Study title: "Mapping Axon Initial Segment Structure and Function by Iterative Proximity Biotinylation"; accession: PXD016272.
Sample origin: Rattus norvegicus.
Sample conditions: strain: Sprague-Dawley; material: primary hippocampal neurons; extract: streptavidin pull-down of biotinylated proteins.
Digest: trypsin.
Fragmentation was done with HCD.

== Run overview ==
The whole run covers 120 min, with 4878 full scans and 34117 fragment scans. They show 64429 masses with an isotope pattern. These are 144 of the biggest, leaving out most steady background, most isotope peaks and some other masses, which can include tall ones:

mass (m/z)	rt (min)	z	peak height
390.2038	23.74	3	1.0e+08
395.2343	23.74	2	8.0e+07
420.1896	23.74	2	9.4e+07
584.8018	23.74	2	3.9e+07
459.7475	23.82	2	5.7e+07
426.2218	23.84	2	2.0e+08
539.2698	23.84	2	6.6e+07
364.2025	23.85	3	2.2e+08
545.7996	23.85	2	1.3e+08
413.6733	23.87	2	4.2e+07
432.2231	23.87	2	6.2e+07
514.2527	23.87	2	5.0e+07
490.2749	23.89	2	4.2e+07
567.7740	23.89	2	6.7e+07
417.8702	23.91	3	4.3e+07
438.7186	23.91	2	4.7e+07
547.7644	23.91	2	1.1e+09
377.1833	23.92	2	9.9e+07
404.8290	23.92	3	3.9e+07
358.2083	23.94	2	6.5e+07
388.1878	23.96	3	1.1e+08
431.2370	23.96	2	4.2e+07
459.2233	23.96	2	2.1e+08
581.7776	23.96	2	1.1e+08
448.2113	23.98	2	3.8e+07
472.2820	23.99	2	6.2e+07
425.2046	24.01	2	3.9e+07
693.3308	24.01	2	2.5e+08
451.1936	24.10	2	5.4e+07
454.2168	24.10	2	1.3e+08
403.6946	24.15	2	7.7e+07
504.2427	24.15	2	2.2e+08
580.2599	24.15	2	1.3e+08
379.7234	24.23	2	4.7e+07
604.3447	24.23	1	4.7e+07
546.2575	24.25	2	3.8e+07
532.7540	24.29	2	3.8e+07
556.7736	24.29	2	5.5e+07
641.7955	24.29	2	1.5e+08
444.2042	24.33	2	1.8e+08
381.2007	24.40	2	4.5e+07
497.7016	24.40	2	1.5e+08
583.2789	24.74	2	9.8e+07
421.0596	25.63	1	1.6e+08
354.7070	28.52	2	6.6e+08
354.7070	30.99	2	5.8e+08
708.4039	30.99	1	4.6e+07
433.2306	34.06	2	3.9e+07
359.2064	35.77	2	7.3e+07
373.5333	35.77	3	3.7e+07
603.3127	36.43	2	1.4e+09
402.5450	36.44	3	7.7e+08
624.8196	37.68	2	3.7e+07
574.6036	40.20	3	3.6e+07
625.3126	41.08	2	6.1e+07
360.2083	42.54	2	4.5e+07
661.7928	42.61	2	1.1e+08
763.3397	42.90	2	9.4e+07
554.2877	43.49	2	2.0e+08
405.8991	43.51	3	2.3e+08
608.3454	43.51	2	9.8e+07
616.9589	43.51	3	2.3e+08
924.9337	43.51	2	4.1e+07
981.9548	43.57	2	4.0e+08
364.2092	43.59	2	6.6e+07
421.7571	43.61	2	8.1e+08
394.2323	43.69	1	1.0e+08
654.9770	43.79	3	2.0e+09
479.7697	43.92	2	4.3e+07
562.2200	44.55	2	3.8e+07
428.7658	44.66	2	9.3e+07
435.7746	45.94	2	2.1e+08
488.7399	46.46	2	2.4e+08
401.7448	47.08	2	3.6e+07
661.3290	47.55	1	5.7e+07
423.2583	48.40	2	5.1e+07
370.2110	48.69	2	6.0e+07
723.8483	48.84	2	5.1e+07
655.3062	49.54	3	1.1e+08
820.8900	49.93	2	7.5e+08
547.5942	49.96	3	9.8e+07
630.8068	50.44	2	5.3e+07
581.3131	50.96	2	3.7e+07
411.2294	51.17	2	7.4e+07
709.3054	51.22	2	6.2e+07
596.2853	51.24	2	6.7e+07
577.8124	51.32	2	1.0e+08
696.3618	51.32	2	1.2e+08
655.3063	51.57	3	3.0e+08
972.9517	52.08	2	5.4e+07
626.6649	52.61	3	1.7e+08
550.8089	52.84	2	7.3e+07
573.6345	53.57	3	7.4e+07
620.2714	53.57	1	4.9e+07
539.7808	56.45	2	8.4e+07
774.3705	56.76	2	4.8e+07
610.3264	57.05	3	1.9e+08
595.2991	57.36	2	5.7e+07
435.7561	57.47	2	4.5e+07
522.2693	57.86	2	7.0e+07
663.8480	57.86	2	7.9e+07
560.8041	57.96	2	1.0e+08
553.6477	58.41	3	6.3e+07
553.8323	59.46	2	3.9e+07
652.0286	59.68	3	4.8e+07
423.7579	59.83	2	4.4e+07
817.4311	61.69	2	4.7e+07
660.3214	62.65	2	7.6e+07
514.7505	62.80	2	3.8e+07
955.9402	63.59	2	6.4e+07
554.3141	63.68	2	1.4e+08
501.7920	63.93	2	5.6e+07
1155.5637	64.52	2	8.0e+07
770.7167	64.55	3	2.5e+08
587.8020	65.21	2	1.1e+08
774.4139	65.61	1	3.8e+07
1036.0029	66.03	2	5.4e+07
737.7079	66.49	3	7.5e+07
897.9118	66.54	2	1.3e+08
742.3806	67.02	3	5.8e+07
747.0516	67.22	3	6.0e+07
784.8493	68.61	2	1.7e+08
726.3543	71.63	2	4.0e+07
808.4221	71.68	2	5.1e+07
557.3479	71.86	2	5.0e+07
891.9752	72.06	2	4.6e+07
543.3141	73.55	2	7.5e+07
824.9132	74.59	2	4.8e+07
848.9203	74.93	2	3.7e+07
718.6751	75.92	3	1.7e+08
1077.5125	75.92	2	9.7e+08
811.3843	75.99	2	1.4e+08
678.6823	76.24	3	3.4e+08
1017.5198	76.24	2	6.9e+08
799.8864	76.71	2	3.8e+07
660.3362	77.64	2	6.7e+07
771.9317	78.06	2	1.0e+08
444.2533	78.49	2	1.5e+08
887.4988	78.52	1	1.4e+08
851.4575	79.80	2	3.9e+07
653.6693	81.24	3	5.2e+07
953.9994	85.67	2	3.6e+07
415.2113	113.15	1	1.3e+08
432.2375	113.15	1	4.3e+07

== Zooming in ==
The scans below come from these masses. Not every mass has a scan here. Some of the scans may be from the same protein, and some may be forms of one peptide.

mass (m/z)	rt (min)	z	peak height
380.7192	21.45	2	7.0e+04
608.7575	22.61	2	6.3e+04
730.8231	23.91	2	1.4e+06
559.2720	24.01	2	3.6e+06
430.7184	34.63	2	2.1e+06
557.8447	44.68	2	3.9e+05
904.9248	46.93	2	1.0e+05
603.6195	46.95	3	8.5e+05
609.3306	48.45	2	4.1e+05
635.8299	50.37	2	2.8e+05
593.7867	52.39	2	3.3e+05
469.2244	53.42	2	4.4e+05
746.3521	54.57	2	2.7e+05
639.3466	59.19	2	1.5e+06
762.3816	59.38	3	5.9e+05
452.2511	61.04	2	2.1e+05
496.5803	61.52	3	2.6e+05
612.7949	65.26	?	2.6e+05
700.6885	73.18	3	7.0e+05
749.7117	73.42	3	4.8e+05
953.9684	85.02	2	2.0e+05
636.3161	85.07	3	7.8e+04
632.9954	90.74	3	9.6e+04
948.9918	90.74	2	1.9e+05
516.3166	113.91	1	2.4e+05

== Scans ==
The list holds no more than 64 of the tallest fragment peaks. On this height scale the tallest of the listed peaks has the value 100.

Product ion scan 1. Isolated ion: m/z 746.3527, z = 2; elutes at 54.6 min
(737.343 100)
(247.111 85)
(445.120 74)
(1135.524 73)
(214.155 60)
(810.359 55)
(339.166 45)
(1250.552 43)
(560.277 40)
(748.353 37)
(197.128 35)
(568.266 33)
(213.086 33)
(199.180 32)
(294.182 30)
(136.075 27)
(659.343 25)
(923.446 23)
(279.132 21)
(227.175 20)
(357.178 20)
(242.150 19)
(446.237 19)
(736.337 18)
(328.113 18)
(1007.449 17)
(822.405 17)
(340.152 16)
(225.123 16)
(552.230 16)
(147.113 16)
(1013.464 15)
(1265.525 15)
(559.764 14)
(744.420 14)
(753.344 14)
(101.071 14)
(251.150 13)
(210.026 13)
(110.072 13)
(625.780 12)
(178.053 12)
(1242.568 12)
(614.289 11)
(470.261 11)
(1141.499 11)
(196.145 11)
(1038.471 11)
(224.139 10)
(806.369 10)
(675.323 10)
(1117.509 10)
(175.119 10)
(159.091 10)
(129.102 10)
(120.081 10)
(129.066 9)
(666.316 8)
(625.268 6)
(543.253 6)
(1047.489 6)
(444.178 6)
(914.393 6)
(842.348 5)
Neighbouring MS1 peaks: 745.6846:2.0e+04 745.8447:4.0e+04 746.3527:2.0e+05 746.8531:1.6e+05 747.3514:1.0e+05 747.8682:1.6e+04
Shortlist:
1. QIDPDLGSQEDFK (0.99)
Assignments:
ion	m/z
prec-H2O^2	737.343
y(10)	1135.524
a(2)	214.155
y(7)	810.359
b(3)-H2O	339.166
y(11)	1250.552
y(10)^2	568.266
int(DP)	213.086
y(2)	294.182
y(8)	923.446
b(3)	357.178
b(2)	242.150
int(DPD)	328.113
b(3)-NH3	340.152
b(2)-NH3	225.123
b(5)-NH3	552.230
y(1)	147.113
y(6)	753.344
a(1)	101.071
y(11)^2	625.780
y(9)	1038.471
b(2)-H2O	224.139
y(10)-H2O	1117.509
y(1)-H2O	129.102
immonium F	120.081

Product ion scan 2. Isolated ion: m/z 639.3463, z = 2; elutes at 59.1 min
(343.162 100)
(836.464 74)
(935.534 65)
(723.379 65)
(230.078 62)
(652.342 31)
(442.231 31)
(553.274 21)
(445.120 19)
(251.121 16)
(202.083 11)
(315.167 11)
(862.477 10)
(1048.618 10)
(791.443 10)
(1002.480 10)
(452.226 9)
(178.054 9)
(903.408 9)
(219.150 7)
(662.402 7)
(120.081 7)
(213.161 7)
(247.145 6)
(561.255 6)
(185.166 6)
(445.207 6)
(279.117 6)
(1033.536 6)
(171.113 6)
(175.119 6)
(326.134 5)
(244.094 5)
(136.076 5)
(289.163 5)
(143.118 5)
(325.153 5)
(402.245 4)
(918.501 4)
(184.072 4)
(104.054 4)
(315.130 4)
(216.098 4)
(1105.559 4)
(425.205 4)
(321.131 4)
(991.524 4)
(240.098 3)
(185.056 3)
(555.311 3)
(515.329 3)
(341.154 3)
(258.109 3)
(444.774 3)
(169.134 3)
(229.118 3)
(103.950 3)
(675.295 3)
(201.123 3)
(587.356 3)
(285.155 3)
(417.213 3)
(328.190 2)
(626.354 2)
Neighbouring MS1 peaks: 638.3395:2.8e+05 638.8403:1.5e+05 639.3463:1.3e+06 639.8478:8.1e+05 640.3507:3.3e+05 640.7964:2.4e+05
Shortlist:
1. AADALIAISNYR (0.99)
Assignments:
ion	m/z
y(7)	836.464
y(6)	723.379
y(5)	652.342
b(5)	442.231
int(ISN)	315.167
y(3)	452.226
y(1)	175.119
immonium Y	136.076
b(3)-H2O	240.098
b(6)	555.311
b(3)	258.109
b(7)	626.354

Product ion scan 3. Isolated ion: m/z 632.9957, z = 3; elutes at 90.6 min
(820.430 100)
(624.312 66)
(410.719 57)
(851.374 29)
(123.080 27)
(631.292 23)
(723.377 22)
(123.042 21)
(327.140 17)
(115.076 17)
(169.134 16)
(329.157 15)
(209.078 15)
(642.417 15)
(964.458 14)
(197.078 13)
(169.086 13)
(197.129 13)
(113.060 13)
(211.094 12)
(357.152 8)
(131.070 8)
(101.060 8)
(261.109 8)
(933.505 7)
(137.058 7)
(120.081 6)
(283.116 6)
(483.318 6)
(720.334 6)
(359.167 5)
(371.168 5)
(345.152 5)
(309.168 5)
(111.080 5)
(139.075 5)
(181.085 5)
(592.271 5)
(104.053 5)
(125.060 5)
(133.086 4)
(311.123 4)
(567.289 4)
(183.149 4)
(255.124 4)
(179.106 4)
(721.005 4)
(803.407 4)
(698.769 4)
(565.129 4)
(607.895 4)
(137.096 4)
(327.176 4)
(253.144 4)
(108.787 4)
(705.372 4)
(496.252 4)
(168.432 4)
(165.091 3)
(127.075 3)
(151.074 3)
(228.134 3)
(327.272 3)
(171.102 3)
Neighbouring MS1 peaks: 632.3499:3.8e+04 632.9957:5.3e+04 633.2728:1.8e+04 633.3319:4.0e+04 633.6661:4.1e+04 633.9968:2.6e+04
Shortlist:
1. LAMQEFMILPVGASSFR (0.99)
Assignments:
ion	m/z
y(8)	820.430
y(6)	624.312
y(8)^2	410.719
b(7)	851.374
y(7)	723.377
int(PV-CO)	169.134
b(8)	964.458
int(PV)	197.129
y(9)	933.505
immonium F	120.081
b(6)	720.334
immonium M	104.053
y(5)	567.289
y(8)-NH3	803.407
y(7)-H2O	705.372
y(4)	496.252
int(VGA)	228.134

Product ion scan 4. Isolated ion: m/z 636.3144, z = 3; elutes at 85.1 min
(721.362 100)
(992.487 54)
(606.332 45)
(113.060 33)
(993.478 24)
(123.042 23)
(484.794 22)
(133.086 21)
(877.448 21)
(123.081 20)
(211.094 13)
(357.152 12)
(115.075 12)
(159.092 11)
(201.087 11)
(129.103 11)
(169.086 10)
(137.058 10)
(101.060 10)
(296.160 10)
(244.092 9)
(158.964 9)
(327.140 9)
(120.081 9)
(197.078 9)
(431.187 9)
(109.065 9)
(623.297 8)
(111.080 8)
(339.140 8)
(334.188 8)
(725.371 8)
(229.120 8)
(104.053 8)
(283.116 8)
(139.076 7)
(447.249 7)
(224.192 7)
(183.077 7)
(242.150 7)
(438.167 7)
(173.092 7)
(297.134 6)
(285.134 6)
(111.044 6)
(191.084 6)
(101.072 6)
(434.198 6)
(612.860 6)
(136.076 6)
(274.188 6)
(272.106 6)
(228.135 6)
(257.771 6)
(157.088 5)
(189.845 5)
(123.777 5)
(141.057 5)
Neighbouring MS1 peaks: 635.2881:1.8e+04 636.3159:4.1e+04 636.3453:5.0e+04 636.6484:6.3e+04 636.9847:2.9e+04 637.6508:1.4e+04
Shortlist:
1. EALSSWLQDGVDGFQVR (0.90)
Assignments:
ion	m/z
y(6)	721.362
y(9)	992.487
y(5)	606.332
y(8)	877.448
immonium W	159.092
b(2)	201.087
b(3)-H2O	296.160
immonium F	120.081
b(2)-H2O	183.077
a(2)	173.092
immonium Q	101.072
y(2)	274.188

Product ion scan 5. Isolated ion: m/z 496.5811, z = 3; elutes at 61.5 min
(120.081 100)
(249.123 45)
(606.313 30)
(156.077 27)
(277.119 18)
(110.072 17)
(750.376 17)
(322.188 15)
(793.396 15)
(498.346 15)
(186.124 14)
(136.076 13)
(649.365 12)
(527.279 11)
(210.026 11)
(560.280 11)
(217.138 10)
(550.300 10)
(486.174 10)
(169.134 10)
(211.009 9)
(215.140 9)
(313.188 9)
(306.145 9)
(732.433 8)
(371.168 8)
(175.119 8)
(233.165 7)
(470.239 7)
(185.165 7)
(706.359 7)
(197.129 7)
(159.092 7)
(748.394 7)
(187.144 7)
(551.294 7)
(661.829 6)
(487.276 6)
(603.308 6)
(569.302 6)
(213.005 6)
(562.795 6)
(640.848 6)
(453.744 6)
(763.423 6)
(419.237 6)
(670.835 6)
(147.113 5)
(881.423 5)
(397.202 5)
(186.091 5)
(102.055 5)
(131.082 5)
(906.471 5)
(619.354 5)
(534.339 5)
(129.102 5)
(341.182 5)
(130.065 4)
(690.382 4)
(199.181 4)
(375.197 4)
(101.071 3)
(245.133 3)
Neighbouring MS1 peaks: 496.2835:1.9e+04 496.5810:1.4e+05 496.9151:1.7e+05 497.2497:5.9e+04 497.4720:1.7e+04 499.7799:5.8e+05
Shortlist:
1. FESAFLSHVVSQH (0.99)
Assignments:
ion	m/z
immonium F	120.081
a(2)	249.123
y(11)^2	606.313
y(1)	156.077
b(2)	277.119
immonium H	110.072
y(7)	793.396
y(9)^2	527.279
int(SAF)	306.145
y(3)	371.168
y(4)	470.239
y(6)	706.359
y(5)-H2O	551.294
y(12)-H2O^2	661.829
y(5)	569.302
y(10)^2	562.795
y(8)^2	453.744
y(12)^2	670.835
y(7)^2	397.202
immonium E	102.055
immonium Q	101.071

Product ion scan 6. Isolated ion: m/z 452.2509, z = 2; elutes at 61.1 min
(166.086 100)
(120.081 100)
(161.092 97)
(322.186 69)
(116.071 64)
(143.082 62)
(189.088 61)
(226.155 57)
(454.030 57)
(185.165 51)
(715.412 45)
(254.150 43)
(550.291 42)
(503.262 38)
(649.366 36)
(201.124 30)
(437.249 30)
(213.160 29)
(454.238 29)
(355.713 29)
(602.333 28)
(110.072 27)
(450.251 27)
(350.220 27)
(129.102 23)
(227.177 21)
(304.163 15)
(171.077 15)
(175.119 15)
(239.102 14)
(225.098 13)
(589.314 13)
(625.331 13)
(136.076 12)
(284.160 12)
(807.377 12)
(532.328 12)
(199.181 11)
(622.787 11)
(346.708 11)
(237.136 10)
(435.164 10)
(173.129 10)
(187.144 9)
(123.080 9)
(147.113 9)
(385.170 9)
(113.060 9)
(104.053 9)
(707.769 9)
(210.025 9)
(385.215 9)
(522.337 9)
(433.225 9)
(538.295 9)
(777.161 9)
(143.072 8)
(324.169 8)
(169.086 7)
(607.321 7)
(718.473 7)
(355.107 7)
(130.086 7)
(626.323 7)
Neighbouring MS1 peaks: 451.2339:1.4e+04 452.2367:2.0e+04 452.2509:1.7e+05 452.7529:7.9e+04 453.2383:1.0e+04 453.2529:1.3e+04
Shortlist:
1. STLVHSLF (0.99)
Assignments:
ion	m/z
y(1)	166.086
immonium F	120.081
a(2)	161.092
b(2)	189.088
y(6)	715.412
y(4)	503.262
int(LVHS)	437.249
y(5)	602.333
immonium H	110.072
int(LVH)	350.220
b(6)-H2O^2	304.163
b(2)-H2O	171.077
b(6)	625.331
b(3)-H2O	284.160
b(5)	538.295
int(VHS)	324.169
b(6)-H2O	607.321

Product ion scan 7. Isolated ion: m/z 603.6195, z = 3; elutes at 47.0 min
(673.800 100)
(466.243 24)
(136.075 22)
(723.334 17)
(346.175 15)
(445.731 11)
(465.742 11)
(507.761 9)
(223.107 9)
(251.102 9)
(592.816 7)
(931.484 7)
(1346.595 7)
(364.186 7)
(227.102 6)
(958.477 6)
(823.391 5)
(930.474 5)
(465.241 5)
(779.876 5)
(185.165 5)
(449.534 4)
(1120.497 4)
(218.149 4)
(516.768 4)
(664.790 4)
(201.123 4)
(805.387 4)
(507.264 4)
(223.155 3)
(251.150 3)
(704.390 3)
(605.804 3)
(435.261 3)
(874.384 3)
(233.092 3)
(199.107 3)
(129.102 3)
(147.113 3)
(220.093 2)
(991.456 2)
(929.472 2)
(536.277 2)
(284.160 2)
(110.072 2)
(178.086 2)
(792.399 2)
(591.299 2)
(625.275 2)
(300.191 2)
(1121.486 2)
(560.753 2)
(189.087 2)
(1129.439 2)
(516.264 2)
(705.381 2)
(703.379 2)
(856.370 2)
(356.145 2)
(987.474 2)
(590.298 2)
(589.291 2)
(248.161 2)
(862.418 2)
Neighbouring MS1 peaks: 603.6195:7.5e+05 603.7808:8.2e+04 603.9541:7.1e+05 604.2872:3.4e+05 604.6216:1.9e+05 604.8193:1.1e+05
Shortlist:
1. YSLVPEEEEEKEEAK (0.99)
Assignments:
ion	m/z
y(11)^2	673.800
immonium Y	136.075
y(12)^2	723.334
b(3)-H2O	346.175
a(2)	223.107
b(2)	251.102
y(11)	1346.595
b(3)	364.186
int(PE)	227.102
y(14)^2	823.391
y(13)^2	779.876
y(9)	1120.497
y(2)	218.149
y(11)-H2O^2	664.790
y(2)-NH3	201.123
b(2)-H2O	233.092
int(PE-CO)	199.107
y(1)-H2O	129.102
y(1)	147.113
y(8)	991.456
y(10)^2	625.275
int(SLV)	300.191
y(9)^2	560.753
int(PEE)	356.145
y(7)	862.418

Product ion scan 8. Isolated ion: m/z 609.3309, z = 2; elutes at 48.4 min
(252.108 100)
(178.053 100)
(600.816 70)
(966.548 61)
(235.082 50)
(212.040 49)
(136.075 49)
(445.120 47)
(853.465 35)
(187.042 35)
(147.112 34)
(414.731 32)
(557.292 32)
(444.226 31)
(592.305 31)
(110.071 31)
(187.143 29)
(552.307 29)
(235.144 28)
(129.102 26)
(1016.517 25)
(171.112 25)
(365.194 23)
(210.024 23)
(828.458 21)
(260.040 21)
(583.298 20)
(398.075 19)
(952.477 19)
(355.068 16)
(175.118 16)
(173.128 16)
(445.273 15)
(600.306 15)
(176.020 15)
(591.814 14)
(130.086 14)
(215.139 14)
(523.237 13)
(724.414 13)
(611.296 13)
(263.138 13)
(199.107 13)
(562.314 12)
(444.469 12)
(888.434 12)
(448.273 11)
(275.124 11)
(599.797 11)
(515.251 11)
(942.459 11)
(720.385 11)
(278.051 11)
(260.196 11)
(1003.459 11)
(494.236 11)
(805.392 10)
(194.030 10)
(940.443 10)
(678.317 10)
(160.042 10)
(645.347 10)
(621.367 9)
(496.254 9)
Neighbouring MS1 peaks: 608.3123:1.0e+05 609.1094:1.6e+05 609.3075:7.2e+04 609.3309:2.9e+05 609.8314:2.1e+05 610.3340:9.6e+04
Shortlist:
1. NHLEYLSTLK (0.99)
Assignments:
ion	m/z
b(2)	252.108
prec-NH3^2	600.816
y(8)	966.548
b(2)-NH3	235.082
immonium Y	136.075
y(7)	853.465
y(1)	147.112
immonium H	110.071
y(9)^2	552.307
y(1)-H2O	129.102
b(3)	365.194
y(1)-NH3	130.086
y(4)	448.273
y(2)	260.196
b(4)	494.236
b(8)-H2O	940.443

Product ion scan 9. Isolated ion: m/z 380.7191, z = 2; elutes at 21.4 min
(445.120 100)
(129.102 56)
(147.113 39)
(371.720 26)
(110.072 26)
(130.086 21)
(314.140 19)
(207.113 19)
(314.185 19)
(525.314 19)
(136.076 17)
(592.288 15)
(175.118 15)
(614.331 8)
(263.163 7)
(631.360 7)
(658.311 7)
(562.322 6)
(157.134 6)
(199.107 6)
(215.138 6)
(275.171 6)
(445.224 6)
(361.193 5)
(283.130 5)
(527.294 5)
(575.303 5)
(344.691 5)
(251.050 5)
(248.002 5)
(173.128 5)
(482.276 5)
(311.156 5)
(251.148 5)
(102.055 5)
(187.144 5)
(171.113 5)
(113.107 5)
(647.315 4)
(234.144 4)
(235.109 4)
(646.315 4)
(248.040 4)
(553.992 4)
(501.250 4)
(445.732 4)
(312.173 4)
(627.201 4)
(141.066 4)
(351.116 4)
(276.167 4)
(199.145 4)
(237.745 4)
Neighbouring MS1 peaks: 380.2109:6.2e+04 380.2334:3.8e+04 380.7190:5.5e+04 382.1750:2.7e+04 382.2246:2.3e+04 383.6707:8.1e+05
Shortlist:
1. KGQVNSK (0.80)
Assignments:
ion	m/z
y(1)-H2O	129.102
y(1)	147.113
prec-H2O^2	371.720
y(1)-NH3	130.086
b(3)	314.185
b(6)	614.331
b(5)	527.294
y(2)	234.144

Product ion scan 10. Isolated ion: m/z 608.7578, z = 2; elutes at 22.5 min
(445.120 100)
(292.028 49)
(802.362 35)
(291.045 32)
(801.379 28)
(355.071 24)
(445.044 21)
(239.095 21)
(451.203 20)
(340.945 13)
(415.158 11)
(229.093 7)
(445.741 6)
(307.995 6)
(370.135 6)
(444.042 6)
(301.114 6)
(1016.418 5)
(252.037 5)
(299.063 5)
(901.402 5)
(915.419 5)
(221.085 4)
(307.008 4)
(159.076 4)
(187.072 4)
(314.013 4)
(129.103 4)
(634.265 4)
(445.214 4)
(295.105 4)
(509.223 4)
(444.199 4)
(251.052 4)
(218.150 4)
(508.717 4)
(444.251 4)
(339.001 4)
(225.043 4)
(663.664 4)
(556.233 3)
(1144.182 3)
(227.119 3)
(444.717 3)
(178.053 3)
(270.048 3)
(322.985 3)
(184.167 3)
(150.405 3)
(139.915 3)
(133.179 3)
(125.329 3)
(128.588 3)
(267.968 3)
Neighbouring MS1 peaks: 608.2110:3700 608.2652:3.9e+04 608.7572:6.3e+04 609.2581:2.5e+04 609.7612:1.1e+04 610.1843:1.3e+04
Shortlist:
1. DANNPAEDGDAK (0.90)
Assignments:
ion	m/z
y(8)	802.362
b(4)	415.158
b(3)	301.114
a(2)	159.076
b(2)	187.072
y(1)-H2O	129.103
y(6)	634.265
y(2)	218.150

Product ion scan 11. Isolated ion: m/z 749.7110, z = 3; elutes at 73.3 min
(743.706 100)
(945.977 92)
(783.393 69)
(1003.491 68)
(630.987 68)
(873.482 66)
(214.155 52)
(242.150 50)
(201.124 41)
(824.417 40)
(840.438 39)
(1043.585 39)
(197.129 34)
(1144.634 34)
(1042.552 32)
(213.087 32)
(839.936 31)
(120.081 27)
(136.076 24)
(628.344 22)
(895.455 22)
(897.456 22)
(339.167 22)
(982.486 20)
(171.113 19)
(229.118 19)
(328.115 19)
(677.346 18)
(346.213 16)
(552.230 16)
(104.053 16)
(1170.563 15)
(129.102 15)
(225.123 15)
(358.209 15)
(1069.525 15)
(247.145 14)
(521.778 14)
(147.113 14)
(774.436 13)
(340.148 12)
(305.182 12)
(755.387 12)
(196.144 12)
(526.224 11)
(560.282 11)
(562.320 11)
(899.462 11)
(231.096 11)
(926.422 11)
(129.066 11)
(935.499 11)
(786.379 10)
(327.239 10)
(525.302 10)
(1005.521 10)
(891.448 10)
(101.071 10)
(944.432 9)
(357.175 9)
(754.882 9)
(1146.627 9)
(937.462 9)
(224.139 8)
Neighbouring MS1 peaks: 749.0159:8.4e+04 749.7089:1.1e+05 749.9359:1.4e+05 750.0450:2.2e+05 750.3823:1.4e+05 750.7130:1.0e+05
Compared with scan 1, the neutral mass is about 755.42 Da heavier. The peaks in common include that scan's b(2), b(3) and y(1). Moved by the same mass, divided by the ion's charge: scan 1's y(10)^2 to 945.977 (y(17)^2 here), y(11)^2 to 1003.491 (y(18)^2 here).
Shortlist:
1. QIDPDLGSQEDFKDLLQSAK (0.99)
Assignments:
ion	m/z
prec-H2O^3	743.706
y(17)^2	945.977
y(14)^2	783.393
y(18)^2	1003.491
y(17)^3	630.987
a(2)	214.155
b(2)	242.150
y(2)-NH3	201.124
y(15)^2 13C	840.438
int(DP)	213.087
y(15)^2	839.936
immonium F	120.081
y(16)^2	897.456
b(3)-H2O	339.167
int(LG)	171.113
int(DPD)	328.115
b(5)-NH3	552.230
y(1)-H2O	129.102
b(2)-NH3	225.123
y(1)	147.113
y(7)	774.436
b(3)-NH3	340.148
y(3)	305.182
y(13)^2 13C	755.387
y(9)^2	525.302
a(1)	101.071
b(3)	357.175
y(13)^2	754.882
y(17)-NH3^2	937.462
b(2)-H2O	224.139
Probably co-isolated: DLNSQADSLMTSSAFDTSQVK, charge 3, m/z 749.01; its peaks: b(2) 229.118, y(5) 562.320, y(6) 677.346, y(7) 824.417, y(8) 895.455, b(9) 944.432, y(9) 982.486, y(11) 1170.563

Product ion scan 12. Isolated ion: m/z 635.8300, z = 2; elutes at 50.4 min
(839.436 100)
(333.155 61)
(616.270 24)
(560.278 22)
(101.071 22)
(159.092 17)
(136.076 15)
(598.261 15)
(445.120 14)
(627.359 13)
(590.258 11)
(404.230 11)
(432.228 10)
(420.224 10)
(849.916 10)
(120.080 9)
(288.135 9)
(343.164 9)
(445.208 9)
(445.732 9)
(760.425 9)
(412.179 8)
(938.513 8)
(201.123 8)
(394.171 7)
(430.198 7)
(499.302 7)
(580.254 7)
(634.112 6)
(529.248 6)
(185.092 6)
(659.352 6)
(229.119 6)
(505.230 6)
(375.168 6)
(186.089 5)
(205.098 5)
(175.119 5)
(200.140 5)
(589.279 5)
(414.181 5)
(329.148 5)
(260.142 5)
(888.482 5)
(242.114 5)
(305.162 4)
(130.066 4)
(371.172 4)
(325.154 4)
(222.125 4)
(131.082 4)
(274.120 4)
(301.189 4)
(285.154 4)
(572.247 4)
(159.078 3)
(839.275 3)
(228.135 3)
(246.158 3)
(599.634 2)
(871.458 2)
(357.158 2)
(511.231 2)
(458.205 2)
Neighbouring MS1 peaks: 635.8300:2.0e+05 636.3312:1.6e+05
Shortlist:
1. FGQVPDQPGGLR (0.99)
Assignments:
ion	m/z
y(8)	839.436
b(3)	333.155
immonium Q	101.071
y(6)	627.359
a(4)	404.230
b(4)	432.228
y(8)^2	420.224
immonium F	120.080
y(9)	938.513
y(5)	499.302
b(2)	205.098
y(1)	175.119
a(3)	305.162
int(GQV)	285.154
int(GGL)	228.135

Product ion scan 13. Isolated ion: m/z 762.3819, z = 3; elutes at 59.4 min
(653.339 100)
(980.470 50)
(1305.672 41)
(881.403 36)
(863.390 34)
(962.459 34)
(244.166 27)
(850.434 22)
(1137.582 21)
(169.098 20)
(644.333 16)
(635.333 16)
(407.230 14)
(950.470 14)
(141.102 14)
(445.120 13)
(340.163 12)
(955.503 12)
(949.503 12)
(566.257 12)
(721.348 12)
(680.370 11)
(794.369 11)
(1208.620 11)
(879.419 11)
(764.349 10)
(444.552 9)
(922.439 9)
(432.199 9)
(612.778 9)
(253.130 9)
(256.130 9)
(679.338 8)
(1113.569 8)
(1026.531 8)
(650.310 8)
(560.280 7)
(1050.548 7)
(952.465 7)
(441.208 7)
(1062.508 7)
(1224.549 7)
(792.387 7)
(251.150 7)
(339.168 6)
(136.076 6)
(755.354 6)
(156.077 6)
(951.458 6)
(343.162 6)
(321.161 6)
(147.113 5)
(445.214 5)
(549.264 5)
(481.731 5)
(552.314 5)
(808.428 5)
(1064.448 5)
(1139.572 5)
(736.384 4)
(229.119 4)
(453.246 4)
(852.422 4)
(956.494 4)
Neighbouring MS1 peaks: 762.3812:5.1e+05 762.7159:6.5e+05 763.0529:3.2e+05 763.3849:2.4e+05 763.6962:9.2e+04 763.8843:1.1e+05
Shortlist:
1. LHDAELDSVPASTVNTEVYPK (0.99)
Assignments:
ion	m/z
y(12)^2	653.339
b(9)	980.470
y(12)	1305.672
b(8)	881.403
b(8)-H2O	863.390
b(9)-H2O	962.459
y(2)	244.166
y(7)	850.434
y(10)	1137.582
int(PA)	169.098
y(12)-H2O^2	644.333
y(3)	407.230
int(PA-CO)	141.102
y(8)	949.503
b(5)	566.257
b(7)	794.369
y(11)	1208.620
b(8)-H2O^2	432.199
int(PAS)	256.130
b(6)	679.338
y(9)	1050.548
b(8)^2	441.208
b(2)	251.150
immonium Y	136.076
y(1)	147.113
b(9)-H2O^2	481.731
y(6)	736.384
int(LD)	229.119

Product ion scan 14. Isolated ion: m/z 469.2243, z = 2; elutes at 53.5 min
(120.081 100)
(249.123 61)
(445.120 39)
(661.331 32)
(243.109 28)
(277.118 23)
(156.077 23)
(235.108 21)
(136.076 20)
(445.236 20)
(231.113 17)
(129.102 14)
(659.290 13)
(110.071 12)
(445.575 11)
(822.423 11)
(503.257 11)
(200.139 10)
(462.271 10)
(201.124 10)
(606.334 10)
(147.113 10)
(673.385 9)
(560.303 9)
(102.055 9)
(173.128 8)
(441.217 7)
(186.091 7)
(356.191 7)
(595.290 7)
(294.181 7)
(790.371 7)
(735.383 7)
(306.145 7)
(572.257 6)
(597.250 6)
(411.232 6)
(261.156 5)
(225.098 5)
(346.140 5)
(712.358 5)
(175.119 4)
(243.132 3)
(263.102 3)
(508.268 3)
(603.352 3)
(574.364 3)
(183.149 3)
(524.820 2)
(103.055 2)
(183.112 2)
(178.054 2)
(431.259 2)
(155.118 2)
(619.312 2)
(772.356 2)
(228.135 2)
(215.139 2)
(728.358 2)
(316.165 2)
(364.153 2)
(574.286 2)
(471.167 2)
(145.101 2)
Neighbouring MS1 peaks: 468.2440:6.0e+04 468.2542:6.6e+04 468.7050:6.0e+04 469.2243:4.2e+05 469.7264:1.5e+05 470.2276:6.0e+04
Compared with scan 5, this peptide measures about 550.29 Da lighter. Shared peaks include that scan's b(2) and y(1). Moved by the same mass: scan 5's y(7) to 243.109 (y(2) here).
Shortlist:
1. FESAFLSH (0.99)
Assignments:
ion	m/z
immonium F	120.081
a(2)	249.123
y(6)	661.331
y(2)	243.109
b(2)	277.118
y(1)	156.077
immonium H	110.071
y(4)	503.257
int(LS)	201.124
immonium E	102.055
int(LS-CO)	173.128
y(3)	356.191
y(7)	790.371
int(SAF)	306.145
y(2)-H2O	225.098
b(3)-H2O	346.140
y(4)-H2O^2	243.132
int(LS-H2O)	183.112
y(7)-H2O	772.356
b(3)	364.153

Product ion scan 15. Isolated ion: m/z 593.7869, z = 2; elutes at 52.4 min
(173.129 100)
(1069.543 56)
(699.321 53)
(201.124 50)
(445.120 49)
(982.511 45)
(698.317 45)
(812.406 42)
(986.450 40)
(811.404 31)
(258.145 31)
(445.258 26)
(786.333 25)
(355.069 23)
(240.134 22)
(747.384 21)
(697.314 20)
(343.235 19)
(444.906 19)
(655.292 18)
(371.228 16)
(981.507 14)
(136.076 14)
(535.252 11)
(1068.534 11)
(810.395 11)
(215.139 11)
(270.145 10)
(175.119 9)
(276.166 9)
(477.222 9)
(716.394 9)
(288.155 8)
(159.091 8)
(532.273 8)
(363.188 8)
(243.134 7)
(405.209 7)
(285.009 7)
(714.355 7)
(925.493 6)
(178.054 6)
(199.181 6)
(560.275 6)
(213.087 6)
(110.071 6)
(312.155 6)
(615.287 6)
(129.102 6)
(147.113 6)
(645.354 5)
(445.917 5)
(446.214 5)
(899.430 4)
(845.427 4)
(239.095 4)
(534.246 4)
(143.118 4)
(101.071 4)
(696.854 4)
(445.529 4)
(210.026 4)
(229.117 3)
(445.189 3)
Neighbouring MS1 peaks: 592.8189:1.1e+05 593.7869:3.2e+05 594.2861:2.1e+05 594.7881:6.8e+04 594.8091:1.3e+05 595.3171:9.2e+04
Shortlist:
1. SLSLMYESEK (0.99)
Assignments:
ion	m/z
a(2)	173.129
b(2)	201.124
y(8)	986.450
y(2)-H2O	258.145
y(6)	786.333
y(5)	655.292
immonium Y	136.076
b(3)-H2O	270.145
b(3)	288.155
b(5)	532.273
y(3)	363.188
y(1)-H2O	129.102
y(1)	147.113

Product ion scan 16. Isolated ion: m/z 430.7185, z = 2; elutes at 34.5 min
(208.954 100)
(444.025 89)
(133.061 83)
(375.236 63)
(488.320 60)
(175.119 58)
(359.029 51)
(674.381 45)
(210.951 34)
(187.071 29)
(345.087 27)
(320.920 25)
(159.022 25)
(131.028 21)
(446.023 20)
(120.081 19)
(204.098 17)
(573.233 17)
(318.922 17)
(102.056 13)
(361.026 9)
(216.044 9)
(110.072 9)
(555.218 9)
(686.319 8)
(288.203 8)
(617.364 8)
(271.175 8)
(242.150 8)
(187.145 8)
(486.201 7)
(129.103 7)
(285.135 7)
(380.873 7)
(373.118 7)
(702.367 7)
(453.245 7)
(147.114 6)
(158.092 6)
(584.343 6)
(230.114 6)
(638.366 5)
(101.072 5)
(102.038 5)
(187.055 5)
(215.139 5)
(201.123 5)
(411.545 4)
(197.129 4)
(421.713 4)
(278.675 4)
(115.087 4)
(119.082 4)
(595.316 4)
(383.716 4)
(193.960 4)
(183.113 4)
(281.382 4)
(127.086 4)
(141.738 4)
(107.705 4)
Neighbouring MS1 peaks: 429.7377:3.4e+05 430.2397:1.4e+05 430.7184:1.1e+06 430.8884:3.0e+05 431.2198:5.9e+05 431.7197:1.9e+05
Shortlist:
1. LPDC[+57.0215]SLR (0.55)
Assignments:
ion	m/z
y(3)	375.236
y(1)	175.119
b(5)	573.233
b(5)-H2O	555.218
b(6)	686.319
y(2)	288.203
y(2)-NH3	271.175
b(4)	486.201
y(1)-NH3	158.092
prec-H2O^2	421.713

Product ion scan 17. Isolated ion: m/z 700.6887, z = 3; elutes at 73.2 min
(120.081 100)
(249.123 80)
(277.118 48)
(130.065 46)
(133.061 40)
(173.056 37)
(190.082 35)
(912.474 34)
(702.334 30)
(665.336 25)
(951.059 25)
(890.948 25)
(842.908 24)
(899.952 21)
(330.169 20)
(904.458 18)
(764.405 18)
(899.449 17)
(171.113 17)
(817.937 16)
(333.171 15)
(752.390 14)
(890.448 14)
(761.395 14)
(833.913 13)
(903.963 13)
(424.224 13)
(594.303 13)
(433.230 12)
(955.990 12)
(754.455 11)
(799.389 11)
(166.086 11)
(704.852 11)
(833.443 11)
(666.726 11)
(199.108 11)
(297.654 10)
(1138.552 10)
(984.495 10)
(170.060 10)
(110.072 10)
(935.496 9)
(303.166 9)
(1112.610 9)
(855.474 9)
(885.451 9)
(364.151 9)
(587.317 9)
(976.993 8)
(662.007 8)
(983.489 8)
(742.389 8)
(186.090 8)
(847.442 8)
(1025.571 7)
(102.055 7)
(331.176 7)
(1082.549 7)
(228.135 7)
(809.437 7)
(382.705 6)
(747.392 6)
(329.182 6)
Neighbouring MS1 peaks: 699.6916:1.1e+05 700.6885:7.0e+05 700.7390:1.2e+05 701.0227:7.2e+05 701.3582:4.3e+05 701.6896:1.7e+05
Against scan 5, the neutral mass is about 612.32 Da heavier. The peaks in common include scan 5's b(2). Moved by the same mass, divided by the ion's charge: scan 5's y(3) to 983.489 (y(9) here), y(9)^2 to 833.443 (y(15)^2 here), y(11)^2 to 912.474 (y(17)^2 here), y(12)^2 to 976.993 (y(18)^2 here).
Shortlist:
1. FESAFLSHVVSQHQSLLGN (0.99)
Assignments:
ion	m/z
immonium F	120.081
a(2)	249.123
b(2)	277.118
y(1)	133.061
y(2)-NH3	173.056
y(2)	190.082
y(17)^2	912.474
b(16)-H2O^2 13C	890.948
b(15)^2	842.908
b(16)^2 13C	899.952
y(17)-NH3^2 13C	904.458
b(16)^2	899.449
int(LG)	171.113
b(16)-H2O^2	890.448
y(17)-NH3^2	903.963
b(17)^2	955.990
b(14)^2	799.389
y(15)^2	833.443
b(18)^2	984.495
immonium H	110.072
y(3)	303.166
b(3)	364.151
y(18)^2	976.993
y(9)	983.489
immonium E	102.055
int(QSL)	329.182

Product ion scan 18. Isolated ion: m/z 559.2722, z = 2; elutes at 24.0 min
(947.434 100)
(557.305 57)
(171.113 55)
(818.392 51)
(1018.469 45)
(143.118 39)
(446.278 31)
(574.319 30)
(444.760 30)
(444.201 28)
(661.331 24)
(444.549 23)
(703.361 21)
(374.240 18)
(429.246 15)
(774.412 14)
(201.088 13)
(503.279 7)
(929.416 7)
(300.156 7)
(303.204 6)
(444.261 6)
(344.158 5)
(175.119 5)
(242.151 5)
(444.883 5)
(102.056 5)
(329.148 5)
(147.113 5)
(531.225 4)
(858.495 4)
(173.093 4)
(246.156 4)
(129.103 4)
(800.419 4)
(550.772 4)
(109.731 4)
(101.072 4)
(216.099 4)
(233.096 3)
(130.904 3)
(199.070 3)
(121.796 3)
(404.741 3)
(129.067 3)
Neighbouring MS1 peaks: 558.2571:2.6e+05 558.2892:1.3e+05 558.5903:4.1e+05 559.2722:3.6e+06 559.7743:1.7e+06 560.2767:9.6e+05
Shortlist:
1. VAEDEAEAGVK (0.99)
Assignments:
ion	m/z
y(9)	947.434
b(2)	171.113
y(8)	818.392
y(10)	1018.469
a(2)	143.118
y(6)	574.319
y(7)	703.361
y(4)	374.240
int(AE)	201.088
y(5)	503.279
y(9)-H2O	929.416
b(3)	300.156
y(3)	303.204
immonium E	102.056
int(AEAG)	329.148
y(1)	147.113
int(AE-CO)	173.093
y(1)-H2O	129.103
int(AG-CO)	101.072
int(AG)	129.067

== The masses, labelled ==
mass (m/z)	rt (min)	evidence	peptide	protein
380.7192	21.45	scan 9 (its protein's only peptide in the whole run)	KGQVNSK (uncertain)	Zfp654, if the peptide is right (rests on one peptide)
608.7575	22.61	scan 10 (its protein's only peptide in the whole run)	DANNPAEDGDAK	Hmgn2 (rests on one peptide)
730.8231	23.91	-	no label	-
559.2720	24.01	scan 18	VAEDEAEAGVK	Slc3a2
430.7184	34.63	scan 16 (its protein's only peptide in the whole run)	LPDC[+57.0215]SLR (uncertain)	Tut7, if the peptide is right (rests on one peptide)
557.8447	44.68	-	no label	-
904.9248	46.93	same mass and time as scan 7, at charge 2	YSLVPEEEEEKEEAK	Zcchc17
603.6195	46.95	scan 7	YSLVPEEEEEKEEAK	Zcchc17
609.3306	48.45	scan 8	NHLEYLSTLK	Slc3a2
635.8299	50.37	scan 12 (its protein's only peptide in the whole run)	FGQVPDQPGGLR	Preb (rests on one peptide)
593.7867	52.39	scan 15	SLSLMYESEK	Snap29
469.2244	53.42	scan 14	FESAFLSH	Atp5f1a
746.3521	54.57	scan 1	QIDPDLGSQEDFK	Slc3a2
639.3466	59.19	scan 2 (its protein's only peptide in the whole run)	AADALIAISNYR	Mtmr4 (rests on one peptide)
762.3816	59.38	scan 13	LHDAELDSVPASTVNTEVYPK	Snap29
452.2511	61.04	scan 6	STLVHSLF	Septin5
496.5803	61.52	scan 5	FESAFLSHVVSQH	Atp5f1a
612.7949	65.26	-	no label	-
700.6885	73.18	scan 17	FESAFLSHVVSQHQSLLGN	Atp5f1a
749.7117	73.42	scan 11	QIDPDLGSQEDFKDLLQSAK	Slc3a2
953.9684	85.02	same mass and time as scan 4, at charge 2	EALSSWLQDGVDGFQVR	Slc3a2
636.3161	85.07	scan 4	EALSSWLQDGVDGFQVR	Slc3a2
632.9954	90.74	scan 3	LAMQEFMILPVGASSFR	Eno1
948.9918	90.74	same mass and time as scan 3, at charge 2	LAMQEFMILPVGASSFR	Eno1
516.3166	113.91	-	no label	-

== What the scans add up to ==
- Scans 1, 4, 8, 11 and 18: 5 peptides of Amino acid transporter heavy chain SLC3A2 (Slc3a2, Q794F9). These scans cover residues 43-53, 139-148, 172-191 and 226-242 of its 527 residues.
- Scans 5, 14 and 17: 3 peptides of ATP synthase F(1) complex subunit alpha, mitochondrial (Atp5f1a, P15999). These scans cover residues 507-525 of its 553 residues.
- Scans 13 and 15: 2 peptides of Synaptosomal-associated protein 29 (Snap29, F7FPA1). These scans cover residues 63-72 and 171-191 of its 258 residues.